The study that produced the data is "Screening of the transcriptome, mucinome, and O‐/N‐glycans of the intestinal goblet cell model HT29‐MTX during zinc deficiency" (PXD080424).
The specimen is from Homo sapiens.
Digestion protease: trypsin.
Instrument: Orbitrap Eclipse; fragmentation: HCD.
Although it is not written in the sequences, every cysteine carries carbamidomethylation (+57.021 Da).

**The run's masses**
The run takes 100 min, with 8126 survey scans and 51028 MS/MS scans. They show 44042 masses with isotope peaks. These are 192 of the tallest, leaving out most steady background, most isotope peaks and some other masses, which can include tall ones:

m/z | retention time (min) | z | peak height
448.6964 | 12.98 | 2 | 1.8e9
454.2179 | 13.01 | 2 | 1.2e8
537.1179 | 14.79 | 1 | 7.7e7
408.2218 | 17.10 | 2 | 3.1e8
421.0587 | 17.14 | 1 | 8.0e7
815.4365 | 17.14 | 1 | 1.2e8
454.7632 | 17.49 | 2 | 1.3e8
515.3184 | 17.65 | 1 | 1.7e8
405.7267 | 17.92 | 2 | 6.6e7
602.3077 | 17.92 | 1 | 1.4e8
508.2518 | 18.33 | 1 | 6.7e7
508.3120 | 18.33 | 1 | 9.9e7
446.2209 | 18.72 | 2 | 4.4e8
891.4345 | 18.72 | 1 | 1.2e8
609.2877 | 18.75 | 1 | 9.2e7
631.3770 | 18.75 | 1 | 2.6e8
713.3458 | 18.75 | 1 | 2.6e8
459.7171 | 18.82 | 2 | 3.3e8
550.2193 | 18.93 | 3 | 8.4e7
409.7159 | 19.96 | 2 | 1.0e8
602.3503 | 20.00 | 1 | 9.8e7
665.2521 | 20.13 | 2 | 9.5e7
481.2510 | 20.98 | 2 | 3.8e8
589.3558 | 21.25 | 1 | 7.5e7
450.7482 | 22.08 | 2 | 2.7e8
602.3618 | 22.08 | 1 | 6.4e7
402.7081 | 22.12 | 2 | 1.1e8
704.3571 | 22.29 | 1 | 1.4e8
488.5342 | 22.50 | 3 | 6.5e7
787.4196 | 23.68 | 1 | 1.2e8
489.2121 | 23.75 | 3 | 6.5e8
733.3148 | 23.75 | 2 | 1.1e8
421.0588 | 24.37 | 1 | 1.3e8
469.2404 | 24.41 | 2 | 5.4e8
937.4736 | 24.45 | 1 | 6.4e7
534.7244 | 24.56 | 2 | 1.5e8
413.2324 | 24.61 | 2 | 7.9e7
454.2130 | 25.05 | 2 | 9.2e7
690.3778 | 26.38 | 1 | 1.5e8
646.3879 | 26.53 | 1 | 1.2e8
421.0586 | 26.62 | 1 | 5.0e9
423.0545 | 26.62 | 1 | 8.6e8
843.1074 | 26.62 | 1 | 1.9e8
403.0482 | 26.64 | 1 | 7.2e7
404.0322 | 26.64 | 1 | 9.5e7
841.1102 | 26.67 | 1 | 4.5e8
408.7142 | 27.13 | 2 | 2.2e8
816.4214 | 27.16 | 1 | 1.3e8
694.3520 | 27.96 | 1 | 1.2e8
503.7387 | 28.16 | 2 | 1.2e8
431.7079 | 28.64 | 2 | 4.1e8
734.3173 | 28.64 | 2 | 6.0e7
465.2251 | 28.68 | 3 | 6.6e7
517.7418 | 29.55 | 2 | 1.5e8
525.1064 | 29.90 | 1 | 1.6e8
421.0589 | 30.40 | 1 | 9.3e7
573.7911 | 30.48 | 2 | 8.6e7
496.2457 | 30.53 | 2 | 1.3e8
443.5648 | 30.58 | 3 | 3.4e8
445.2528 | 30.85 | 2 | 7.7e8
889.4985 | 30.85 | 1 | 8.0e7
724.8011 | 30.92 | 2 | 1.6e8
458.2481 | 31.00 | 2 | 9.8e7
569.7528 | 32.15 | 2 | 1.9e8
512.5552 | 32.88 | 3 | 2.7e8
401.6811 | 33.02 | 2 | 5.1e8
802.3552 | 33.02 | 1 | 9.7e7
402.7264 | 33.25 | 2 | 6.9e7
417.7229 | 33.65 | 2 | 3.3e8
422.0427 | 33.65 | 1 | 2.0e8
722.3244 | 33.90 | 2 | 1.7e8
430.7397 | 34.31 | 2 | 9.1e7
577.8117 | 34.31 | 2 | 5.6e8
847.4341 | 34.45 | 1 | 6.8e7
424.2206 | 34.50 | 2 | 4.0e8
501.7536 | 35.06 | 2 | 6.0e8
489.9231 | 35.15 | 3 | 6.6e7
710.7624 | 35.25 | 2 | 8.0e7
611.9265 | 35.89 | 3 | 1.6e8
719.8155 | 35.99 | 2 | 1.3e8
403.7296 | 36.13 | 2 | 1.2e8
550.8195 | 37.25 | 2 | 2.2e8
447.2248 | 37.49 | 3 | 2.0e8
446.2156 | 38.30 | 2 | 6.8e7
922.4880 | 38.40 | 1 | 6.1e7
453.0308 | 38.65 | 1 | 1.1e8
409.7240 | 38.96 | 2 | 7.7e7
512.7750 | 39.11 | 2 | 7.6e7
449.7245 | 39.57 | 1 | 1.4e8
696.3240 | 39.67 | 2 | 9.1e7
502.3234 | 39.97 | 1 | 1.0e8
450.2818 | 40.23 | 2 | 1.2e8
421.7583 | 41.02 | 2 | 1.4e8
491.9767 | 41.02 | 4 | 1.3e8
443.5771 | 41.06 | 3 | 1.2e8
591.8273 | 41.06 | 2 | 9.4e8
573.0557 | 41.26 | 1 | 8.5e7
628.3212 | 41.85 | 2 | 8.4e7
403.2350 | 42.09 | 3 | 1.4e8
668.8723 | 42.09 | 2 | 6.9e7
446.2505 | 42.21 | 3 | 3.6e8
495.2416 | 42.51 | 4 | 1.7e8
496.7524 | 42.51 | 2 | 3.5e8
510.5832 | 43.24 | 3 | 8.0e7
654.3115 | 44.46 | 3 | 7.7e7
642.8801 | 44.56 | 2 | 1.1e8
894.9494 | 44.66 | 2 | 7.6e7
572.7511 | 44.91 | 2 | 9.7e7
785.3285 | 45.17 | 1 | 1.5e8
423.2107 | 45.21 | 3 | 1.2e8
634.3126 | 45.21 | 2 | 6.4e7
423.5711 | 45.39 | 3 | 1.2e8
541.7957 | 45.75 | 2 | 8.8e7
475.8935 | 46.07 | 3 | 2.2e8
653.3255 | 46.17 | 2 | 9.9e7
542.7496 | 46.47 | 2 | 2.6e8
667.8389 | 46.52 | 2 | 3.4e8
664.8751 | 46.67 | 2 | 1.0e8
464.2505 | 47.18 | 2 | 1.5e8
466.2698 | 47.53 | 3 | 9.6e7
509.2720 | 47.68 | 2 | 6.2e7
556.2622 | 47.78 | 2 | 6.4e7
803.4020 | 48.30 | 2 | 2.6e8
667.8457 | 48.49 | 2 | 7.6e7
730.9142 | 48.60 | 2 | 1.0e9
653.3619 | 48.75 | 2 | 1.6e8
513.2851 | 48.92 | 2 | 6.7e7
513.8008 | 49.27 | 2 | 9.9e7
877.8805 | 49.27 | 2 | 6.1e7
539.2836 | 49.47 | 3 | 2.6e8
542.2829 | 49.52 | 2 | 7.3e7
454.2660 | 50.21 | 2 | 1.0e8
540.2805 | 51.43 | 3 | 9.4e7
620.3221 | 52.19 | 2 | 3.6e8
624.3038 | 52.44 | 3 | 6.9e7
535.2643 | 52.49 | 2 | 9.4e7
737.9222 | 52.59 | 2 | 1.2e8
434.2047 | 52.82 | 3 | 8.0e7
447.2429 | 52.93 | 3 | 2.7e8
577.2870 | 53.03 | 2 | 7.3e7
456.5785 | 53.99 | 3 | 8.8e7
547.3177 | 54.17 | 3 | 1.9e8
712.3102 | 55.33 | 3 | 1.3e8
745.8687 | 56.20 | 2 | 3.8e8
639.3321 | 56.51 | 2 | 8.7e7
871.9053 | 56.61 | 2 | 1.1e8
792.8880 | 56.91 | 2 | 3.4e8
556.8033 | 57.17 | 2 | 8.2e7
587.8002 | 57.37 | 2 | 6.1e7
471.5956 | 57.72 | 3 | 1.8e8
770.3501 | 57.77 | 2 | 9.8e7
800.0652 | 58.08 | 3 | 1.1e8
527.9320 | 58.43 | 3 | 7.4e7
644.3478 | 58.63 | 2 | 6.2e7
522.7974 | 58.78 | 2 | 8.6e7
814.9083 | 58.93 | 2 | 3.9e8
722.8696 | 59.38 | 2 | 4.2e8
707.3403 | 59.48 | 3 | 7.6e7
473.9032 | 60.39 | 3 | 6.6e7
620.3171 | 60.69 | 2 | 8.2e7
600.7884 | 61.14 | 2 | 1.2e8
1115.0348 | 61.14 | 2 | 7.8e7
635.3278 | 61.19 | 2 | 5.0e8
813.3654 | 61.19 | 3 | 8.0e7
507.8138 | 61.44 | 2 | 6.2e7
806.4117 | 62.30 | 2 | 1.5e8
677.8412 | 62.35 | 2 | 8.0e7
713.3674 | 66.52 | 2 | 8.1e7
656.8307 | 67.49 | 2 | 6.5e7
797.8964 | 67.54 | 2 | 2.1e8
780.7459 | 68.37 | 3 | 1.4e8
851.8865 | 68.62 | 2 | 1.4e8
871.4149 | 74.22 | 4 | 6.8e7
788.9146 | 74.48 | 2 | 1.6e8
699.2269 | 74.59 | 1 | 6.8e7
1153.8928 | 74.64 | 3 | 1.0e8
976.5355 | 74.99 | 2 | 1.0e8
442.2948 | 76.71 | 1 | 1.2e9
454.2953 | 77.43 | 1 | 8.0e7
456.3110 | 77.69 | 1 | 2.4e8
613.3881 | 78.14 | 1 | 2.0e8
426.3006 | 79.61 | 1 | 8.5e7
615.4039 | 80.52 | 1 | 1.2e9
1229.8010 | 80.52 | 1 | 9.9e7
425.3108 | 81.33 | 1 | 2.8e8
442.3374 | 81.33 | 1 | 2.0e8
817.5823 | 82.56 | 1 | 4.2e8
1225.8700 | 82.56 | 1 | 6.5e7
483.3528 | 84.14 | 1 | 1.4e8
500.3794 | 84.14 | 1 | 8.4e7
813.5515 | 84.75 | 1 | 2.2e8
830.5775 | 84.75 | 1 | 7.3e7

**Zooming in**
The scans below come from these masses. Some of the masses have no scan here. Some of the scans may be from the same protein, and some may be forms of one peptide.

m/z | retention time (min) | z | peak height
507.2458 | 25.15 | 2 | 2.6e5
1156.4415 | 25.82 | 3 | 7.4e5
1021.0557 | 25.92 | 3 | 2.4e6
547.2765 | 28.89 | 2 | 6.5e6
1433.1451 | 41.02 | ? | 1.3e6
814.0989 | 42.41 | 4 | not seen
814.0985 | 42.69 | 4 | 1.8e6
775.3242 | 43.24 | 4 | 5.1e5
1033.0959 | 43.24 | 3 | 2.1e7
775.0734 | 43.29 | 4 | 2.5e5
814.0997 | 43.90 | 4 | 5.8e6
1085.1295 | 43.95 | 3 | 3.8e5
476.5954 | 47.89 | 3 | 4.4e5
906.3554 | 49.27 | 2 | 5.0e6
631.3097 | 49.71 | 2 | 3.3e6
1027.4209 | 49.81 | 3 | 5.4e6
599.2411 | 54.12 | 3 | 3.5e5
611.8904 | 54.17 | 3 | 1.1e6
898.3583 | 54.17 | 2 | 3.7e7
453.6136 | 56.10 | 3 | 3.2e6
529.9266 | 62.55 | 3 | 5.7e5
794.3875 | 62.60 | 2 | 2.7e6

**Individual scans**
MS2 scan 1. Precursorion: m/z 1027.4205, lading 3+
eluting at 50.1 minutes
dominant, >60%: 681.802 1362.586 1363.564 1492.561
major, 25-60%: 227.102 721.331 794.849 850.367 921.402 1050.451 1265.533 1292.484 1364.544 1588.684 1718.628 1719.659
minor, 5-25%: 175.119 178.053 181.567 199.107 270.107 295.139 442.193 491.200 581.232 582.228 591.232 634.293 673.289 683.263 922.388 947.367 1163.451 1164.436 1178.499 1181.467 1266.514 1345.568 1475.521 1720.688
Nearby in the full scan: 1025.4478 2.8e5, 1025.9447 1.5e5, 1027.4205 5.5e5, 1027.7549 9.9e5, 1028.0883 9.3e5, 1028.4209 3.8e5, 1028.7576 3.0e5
Fragment ions: y1 175.119, EP-CO internal 199.107, EP internal 227.102, PGD internal 270.107, EPSQ internal 442.193, y10-NH3++ 581.232, b11++ 582.228, y5 634.293, y12-NH3++ 673.289, y12++ 681.802, y6 721.331, y14++ 794.849, y7 850.367, y8 921.402, b9 947.367, y9 1050.451, b11 1163.451, y10 1178.499, y11 1265.533, b12 1292.484, y12-NH3 1345.568, y12 1362.586, b14-NH3 1475.521, b14 1492.561, y14 1588.684, b16 1718.628
Possible identities:
1) CPAPGDTQ(-nh3)HSEEAEPEPSQEAESGSWER | speculative, 35%

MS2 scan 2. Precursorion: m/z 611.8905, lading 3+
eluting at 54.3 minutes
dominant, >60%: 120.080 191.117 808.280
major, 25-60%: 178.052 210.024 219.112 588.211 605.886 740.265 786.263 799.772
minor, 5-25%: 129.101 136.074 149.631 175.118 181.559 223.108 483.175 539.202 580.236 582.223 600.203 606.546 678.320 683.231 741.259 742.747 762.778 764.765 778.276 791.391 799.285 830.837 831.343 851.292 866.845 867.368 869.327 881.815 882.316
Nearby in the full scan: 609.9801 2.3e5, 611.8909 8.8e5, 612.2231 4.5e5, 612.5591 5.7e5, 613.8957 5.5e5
Fragment ions: F immonium 120.080, Y immonium 136.074, y1 175.118, a2 191.117, b2 219.112, y5 580.236, y14+++ 588.211, precursor-H2O+++ 605.886, y11++ 683.231, y6 740.265, y12++ 764.765, y13-NH3++ 799.772, y13++ 808.280, y7-H2O 851.292, y14++ 881.815, y14++ iso1 882.316
Possible identities:
1) AFSYTEVEECGCMGR plus a calcium ion in place of two protons (+37.947 Da), site not determined | good, 90%

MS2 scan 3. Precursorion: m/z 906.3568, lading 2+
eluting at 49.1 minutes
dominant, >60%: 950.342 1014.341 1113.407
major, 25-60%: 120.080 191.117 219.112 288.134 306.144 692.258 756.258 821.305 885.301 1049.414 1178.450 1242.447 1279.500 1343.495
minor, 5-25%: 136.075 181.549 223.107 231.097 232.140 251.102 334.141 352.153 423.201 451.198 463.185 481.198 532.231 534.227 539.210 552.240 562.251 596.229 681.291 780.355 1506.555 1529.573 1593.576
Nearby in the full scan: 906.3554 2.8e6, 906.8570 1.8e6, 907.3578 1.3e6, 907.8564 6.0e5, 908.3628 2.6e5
Fragment ions: F immonium 120.080, Y immonium 136.075, a2 191.117, b2 219.112, SY-CO internal 223.107, TE internal 231.097, y2 232.140, SY internal 251.102, b3-H2O 288.134, b3 306.144, b4-H2O 451.198, y5-CH4SO 532.231, y4 539.210, b5-H2O 552.240, y5 596.229, b6-H2O 681.291, y6-CH4SO 692.258, y6 756.258, b7-H2O 780.355, y7-CH4SO 821.305, y7 885.301, y8-CH4SO 950.342, y8 1014.341, y9-CH4SO 1049.414, y9 1113.407, y10-CH4SO 1178.450, y10 1242.447, y11-CH4SO 1279.500, y11 1343.495, y12 1506.555, y13 1593.576
Possible identities:
1) AFSYTEVEECGCM(ox)GR | firm, 99%

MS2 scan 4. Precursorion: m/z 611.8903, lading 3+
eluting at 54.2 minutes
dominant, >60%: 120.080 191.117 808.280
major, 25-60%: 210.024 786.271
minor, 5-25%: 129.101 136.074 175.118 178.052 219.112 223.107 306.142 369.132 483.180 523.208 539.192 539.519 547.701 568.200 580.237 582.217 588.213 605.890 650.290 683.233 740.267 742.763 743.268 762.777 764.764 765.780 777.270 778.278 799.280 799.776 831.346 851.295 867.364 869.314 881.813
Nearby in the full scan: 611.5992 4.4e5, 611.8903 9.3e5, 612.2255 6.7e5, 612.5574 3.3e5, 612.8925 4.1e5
The same precursor as scan 2 and at about the same time. A modification may sit on another residue here, which would move the fragments between the two sites. Recurring here: that scan's y1, y5, y6, y11++, y12++, y13++, y14++ and y14+++.
Fragment ions: F immonium 120.080, Y immonium 136.074, y1 175.118, a2 191.117, b2 219.112, b3 306.142, y4 523.208, y13+++ 539.192, y5 580.237, y14+++ 588.213, precursor-H2O+++ 605.890, y11++ 683.233, y6 740.267, y12++ 764.764, y13-H2O++ 799.280, y13-NH3++ 799.776, y13++ 808.280, y7-H2O 851.295, y7 869.314, y14++ 881.813
Possible identities:
1) AFSYTEVEECGCMGR plus a calcium ion in place of two protons (+37.947 Da), site not determined | good, 90%

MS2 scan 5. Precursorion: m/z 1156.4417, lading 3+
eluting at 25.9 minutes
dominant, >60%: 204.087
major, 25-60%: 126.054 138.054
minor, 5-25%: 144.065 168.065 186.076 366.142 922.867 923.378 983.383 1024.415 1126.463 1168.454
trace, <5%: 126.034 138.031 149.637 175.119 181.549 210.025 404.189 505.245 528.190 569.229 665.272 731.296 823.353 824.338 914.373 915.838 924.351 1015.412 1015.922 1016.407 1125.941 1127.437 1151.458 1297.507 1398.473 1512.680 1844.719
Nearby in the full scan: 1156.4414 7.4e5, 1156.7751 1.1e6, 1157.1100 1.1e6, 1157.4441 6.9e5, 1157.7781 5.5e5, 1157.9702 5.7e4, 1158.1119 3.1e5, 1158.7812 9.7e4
Fragment ions: oxonium HexNAc fragment 138.054, oxonium HexNAc fragment 144.065, oxonium HexNAc-2H2O 168.065, y1 175.119, oxonium HexNAc-H2O 186.076, oxonium HexNAc 204.087, oxonium HexHexNAc 366.142, y3 404.189, y4 505.245, oxonium Hex2HexNAc 528.190, y5 665.272, y7 823.353, Y0++ 922.867, y8 983.383, Y1++ 1024.415, Y2++ 1125.941, y10 1168.454, y11 1297.507, Y0 1844.719
Possible identities:
1) FAN(HexNAc4Hex5)NTEGQCGTCTNDR | good, 90%

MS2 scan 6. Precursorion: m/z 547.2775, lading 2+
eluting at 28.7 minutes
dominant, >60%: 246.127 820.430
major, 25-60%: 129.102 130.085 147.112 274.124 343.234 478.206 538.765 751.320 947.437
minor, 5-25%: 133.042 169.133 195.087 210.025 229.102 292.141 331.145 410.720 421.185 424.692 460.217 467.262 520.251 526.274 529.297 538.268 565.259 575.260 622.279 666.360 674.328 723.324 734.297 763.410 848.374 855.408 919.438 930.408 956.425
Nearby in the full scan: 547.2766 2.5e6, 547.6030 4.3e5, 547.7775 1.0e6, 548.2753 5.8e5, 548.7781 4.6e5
Fragment ions: y1-H2O 129.102, y1-NH3 130.085, a1 133.042, y1 147.112, HG internal 195.087, a2 246.127, b2 274.124, GPH internal 292.141, b3 331.145, y3 343.234, y8++ 410.720, PHGE internal 421.185, b8++ 424.692, y9++ 467.262, y5 529.297, precursor-H2O++ 538.268, precursor-NH3++ 538.765, b5 565.259, b6 622.279, y6 666.360, a7 723.324, b7 751.320, y7 763.410, y8 820.430, b8 848.374, b9 947.437
Possible identities:
1) CLGPHGEPVK | firm, 99%

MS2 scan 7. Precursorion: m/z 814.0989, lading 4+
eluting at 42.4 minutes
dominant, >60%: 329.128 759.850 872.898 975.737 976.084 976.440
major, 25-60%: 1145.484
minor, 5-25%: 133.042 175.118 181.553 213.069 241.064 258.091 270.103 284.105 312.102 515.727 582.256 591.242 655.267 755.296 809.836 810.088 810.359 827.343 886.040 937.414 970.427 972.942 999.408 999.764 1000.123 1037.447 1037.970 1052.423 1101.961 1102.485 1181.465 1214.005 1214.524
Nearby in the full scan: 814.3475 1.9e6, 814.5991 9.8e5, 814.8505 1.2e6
Fragment ions: a1 133.042, b2 258.091, b3 329.128, b12++ 655.267, b14++ 755.296, y14++ 759.850, precursor-NH3++++ 809.836, precursor-NH3++++ iso1 810.088, b8 827.343, y16++ 872.898, y24+++ 886.040, y17++ 937.414, y18++ 972.942, y27+++ 975.737, y19++ 1037.447, y20++ 1101.961, y21++ 1145.484, y22++ 1214.005
Possible identities:
1) CPAPGDTQHSEEAEPEPSQEAESGSWERGV | good, 90%

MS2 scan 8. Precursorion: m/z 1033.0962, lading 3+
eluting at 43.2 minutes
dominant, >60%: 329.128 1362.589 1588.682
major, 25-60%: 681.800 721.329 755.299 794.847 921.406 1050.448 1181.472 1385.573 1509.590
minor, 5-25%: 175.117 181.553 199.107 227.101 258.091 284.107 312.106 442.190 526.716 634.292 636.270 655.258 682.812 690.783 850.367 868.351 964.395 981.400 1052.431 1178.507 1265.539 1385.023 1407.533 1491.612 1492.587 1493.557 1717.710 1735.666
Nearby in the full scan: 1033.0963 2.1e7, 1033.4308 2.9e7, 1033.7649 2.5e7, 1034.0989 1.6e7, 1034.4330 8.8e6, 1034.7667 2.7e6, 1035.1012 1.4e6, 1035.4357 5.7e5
Compared with scan 7, the neutral mass is about 156.10 Da lighter. The peaks in common include scan 7's b2, b3, b12++ and b14++. Shifted by that mass, divided by the ion's charge: scan 7's y14++ to 681.800 (y12++ here), y16++ to 794.847 (y14++ here).
Fragment ions: y1 175.117, EP-CO internal 199.107, EP internal 227.101, b2 258.091, b3 329.128, EPSQ internal 442.190, y5 634.292, PGDTQH internal 636.270, b12++ 655.258, y12++ 681.800, b13++ 690.783, y6 721.329, b14++ 755.299, y14++ 794.847, y7 850.367, b16++ 868.351, y8 921.406, b9 964.395, y9 1050.448, y10 1178.507, y11 1265.539, y12 1362.589, b14 1509.590, y14 1588.682, y15 1717.710, b16 1735.666
Possible identities:
1) CPAPGDTQHSEEAEPEPSQEAESGSWER | firm, 99%

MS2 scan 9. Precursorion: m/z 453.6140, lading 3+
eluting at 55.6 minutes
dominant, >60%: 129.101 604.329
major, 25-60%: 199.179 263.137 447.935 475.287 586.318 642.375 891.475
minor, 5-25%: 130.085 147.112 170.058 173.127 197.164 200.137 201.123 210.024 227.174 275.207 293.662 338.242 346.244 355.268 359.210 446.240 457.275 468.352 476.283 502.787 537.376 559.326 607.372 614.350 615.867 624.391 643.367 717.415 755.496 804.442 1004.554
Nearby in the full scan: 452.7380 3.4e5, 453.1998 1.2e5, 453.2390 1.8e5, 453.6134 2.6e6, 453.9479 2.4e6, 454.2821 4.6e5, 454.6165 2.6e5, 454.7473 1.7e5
Fragment ions: y1-H2O 129.101, y1-NH3 130.085, y1 147.112, b3-NH3 338.242, b3 355.268, y7++ 359.210, precursor-NH3+++ 447.935, y10++ 502.787, b5-H2O 537.376, y11++ 559.326, y12++ 615.867, y7 717.415, y8 804.442, y10 1004.554
Possible identities:
1) KLIVTSATLDAVK | firm, 99%

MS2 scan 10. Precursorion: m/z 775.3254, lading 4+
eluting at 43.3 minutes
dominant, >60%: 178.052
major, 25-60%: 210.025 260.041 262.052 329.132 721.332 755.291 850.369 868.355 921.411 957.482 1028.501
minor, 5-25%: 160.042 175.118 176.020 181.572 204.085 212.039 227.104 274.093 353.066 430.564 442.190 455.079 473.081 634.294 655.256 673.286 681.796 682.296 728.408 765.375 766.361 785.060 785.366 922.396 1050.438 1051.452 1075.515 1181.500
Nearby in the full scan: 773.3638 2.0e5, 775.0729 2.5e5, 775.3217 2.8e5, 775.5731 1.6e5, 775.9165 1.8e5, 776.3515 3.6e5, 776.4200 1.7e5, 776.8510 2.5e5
Fragment ions: y1 175.118, b3 329.132, EPSQ internal 442.190, y5 634.294, b12++ 655.256, y12-NH3++ 673.286, y12++ 681.796, y12++ iso1 682.296, y6 721.332, b14++ 755.291, y7 850.369, b16++ 868.355, y8 921.411, y9 1050.438
Possible identities:
1) CPAPGDTQHSEEAEPEPSQEAESGSWER with an M+1 precursor | good, 90%

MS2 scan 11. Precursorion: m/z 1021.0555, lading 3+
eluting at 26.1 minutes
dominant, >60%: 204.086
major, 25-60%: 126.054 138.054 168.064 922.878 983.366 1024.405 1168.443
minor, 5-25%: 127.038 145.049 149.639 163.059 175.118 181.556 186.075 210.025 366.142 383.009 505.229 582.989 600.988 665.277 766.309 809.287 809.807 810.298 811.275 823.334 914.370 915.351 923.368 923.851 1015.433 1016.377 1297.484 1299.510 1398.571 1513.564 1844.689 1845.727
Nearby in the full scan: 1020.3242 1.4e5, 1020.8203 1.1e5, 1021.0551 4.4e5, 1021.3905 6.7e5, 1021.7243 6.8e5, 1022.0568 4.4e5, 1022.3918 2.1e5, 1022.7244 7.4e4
Fragment ions: oxonium HexNAc fragment 138.054, oxonium HexNAc-2H2O 168.064, y1 175.118, oxonium HexNAc-H2O 186.075, oxonium HexNAc 204.086, oxonium HexHexNAc 366.142, y4 505.229, y5 665.277, y6 766.309, y7 823.334, Y0++ 922.878, y8 983.366, Y1++ 1024.405, y10 1168.443, y11 1297.484
Possible identities:
1) FAN(HexNAc2Hex5)NTEGQCGTCTNDR | good, 90%

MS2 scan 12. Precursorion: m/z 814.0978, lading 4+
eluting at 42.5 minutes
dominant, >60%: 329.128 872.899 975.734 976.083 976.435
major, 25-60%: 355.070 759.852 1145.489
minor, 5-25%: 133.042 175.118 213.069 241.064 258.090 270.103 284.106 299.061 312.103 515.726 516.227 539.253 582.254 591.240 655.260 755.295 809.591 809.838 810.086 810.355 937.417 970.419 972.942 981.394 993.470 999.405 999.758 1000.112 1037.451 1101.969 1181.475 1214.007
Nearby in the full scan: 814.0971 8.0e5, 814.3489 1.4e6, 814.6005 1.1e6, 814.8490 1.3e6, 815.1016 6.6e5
The same precursor as scan 7 and at about the same time. Recurring here: scan 7's y16++, y17++, y18++, y19++, y20++, y21++, y22++ and y27+++.
Fragment ions: a1 133.042, b2 258.090, b3 329.128, y10++ 539.253, b12++ 655.260, b14++ 755.295, y14++ 759.852, precursor-H2O++++ 809.591, precursor-NH3++++ 809.838, precursor-NH3++++ iso1 810.086, y16++ 872.899, y17++ 937.417, y18++ 972.942, y27+++ 975.734, y19++ 1037.451, y20++ 1101.969, y21++ 1145.489, y22++ 1214.007
Possible identities:
1) CPAPGDTQHSEEAEPEPSQEAESGSWERGV | good, 90%

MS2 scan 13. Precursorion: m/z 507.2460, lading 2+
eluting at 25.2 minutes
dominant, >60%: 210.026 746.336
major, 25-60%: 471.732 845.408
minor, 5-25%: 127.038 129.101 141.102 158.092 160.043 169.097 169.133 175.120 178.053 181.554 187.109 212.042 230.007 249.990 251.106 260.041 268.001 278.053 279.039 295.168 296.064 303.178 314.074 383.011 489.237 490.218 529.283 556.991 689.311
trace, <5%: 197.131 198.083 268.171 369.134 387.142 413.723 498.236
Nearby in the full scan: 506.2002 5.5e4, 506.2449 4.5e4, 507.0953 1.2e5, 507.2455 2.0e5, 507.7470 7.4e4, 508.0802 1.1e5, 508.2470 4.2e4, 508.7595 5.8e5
Fragment ions: a2 141.102, y1-NH3 158.092, b2 169.097, y1 175.120, PV internal 197.131, b3 268.171, y3 303.178, y9++ 471.732, precursor-H2O++ 498.236, y5 529.283, y6 689.311, y7 746.336, y8 845.408
Possible identities:
1) APVGCPEGAR | firm, 99%

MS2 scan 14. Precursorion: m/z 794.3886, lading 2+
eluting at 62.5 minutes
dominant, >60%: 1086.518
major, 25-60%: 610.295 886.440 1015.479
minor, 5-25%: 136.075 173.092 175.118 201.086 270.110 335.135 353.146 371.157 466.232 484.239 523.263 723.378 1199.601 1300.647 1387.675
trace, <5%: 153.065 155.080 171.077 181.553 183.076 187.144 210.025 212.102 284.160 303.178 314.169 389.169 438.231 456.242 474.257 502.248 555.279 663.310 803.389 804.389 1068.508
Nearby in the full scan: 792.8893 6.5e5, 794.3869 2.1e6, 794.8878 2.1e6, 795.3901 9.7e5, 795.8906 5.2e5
Fragment ions: Y immonium 136.075, a2 173.092, y1 175.118, b2-H2O 183.076, b2 201.086, b3-H2O 270.110, y2 303.178, IAE internal 314.169, b4-H2O 371.157, b4 389.169, y3 466.232, a5 474.257, b5-H2O 484.239, b5 502.248, y4 523.263, b6-H2O 555.279, y5 610.295, y6 723.378, y7 886.440, y8 1015.479, y9-H2O 1068.508, y9 1086.518, y10 1199.601, y11 1300.647, y12 1387.675
Possible identities:
1) EASTIAEYISGYQR | firm, 99%

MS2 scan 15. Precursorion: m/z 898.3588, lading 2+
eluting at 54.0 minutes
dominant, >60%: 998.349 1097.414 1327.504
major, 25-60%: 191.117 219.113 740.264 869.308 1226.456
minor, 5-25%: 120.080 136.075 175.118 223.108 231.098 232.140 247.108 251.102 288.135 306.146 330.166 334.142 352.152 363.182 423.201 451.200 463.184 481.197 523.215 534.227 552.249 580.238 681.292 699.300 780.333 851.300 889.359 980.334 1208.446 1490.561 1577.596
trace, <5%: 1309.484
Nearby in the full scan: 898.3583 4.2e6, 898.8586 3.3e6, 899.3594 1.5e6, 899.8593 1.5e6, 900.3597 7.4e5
Relative to scan 3, this peptide measures about 16.00 Da lighter. Recurring here: that scan's b2, b3 and y2. Moved by the same mass: scan 3's y4 to 523.215, y5 to 580.238, y6 to 740.264, y7 to 869.308, y8 to 998.349.
Fragment ions: F immonium 120.080, Y immonium 136.075, y1 175.118, a2 191.117, b2 219.113, SY-CO internal 223.108, TE internal 231.098, y2 232.140, SY internal 251.102, b3-H2O 288.135, b3 306.146, TEV internal 330.166, SYT-H2O internal 334.142, SYT internal 352.152, y3 363.182, b4-H2O 451.200, y4 523.215, b5-H2O 552.249, y5 580.238, b6-H2O 681.292, b6 699.300, y6 740.264, y7-H2O 851.300, y7 869.308, precursor-H2O++ 889.359, y8-H2O 980.334, y8 998.349, y9 1097.414, y10-H2O 1208.446, y10 1226.456, y11-H2O 1309.484, y11 1327.504, y12 1490.561, y13 1577.596
Possible identities:
1) AFSYTEVEECGCMGR | firm, 99%

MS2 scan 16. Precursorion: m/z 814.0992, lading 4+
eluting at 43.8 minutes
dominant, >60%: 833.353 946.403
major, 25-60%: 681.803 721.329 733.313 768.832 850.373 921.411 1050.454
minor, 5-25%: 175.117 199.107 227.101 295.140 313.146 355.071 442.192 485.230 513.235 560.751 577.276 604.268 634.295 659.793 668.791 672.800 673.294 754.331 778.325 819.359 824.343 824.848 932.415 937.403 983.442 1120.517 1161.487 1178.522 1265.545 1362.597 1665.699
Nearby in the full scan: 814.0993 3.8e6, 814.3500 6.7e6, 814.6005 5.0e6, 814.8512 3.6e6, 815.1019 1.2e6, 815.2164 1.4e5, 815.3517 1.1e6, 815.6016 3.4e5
Relative to scan 8, this peptide measures about 156.10 Da heavier. The peaks in common include scan 8's y6, y7, y8, y9, y10, y11, y12 and y12++. Moved by the same mass, divided by the ion's charge: that scan's b3 to 485.230 (b4 here), b12++ to 733.313 (b13++ here), b13++ to 768.832 (b14++ here), b14 to 1665.699 (b15 here), b14++ to 833.353 (b15++ here).
Fragment ions: y1 175.117, EPSQ internal 442.192, b4 485.230, PSQEA internal 513.235, b10++ 560.751, y4 577.276, b11++ 604.268, y5 634.295, b12++ 668.791, y12-H2O++ 672.800, y12-NH3++ 673.294, y12++ 681.803, y6 721.329, b13++ 733.313, b7 754.331, b14++ 768.832, b21+++ 778.325, b15-H2O++ 824.343, b15-H2O++ iso1 824.848, b15++ 833.353, y7 850.373, y8 921.411, b17-H2O++ 937.403, b17++ 946.403, b9 983.442, y9 1050.454, y10-NH3 1161.487, y10 1178.522, y11 1265.545, y12 1362.597, b15 1665.699
Possible identities:
1) RCPAPGDTQHSEEAEPEPSQEAESGSWER | firm, 99%

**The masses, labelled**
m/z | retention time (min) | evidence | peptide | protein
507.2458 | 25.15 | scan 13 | APVGCPEGAR | MUC5AC
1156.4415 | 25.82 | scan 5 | FAN(HexNAc4Hex5)NTEGQCGTCTNDR | MUC5AC
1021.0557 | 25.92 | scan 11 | FAN(HexNAc2Hex5)NTEGQCGTCTNDR | MUC5AC
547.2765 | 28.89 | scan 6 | CLGPHGEPVK | MUC5AC
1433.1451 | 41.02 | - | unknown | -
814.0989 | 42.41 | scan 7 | CPAPGDTQHSEEAEPEPSQEAESGSWERGV | MUC5AC
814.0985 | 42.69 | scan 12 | CPAPGDTQHSEEAEPEPSQEAESGSWERGV | MUC5AC
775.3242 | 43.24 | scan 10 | CPAPGDTQHSEEAEPEPSQEAESGSWER with an M+1 precursor | MUC5AC
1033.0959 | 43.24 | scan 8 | CPAPGDTQHSEEAEPEPSQEAESGSWER | MUC5AC
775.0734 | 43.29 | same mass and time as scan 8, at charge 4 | CPAPGDTQHSEEAEPEPSQEAESGSWER | MUC5AC
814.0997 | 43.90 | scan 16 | RCPAPGDTQHSEEAEPEPSQEAESGSWER | MUC5AC
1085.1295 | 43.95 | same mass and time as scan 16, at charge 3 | RCPAPGDTQHSEEAEPEPSQEAESGSWER | MUC5AC
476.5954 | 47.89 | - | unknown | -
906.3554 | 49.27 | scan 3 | AFSYTEVEECGCM(ox)GR | MUC5AC
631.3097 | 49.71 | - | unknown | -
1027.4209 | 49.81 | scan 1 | CPAPGDTQ(-nh3)HSEEAEPEPSQEAESGSWER (only a guess) | MUC5AC, if the peptide is right
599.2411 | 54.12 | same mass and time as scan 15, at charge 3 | AFSYTEVEECGCMGR | MUC5AC
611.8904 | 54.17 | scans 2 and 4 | AFSYTEVEECGCMGR and a calcium ion in place of two protons (+37.947 Da), position not fixed by the fragments | MUC5AC
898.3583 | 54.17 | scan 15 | AFSYTEVEECGCMGR | MUC5AC
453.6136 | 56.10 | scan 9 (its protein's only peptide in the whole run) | KLIVTSATLDAVK | DHX8 (rests on one peptide)
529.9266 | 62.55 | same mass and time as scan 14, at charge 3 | EASTIAEYISGYQR | REG4
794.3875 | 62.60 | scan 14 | EASTIAEYISGYQR | REG4

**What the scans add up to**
- Scans 2, 3, 4, 5, 6, 7, 8, 10, 11, 12, 13, 15 and 16: 7 peptides of Mucin-5AC (MUC5AC, P98088). These scans cover residues 5055-5070, 5278-5287, 5353-5362 and 5603-5648 of its 5654 residues. Scan 1 may belong here too.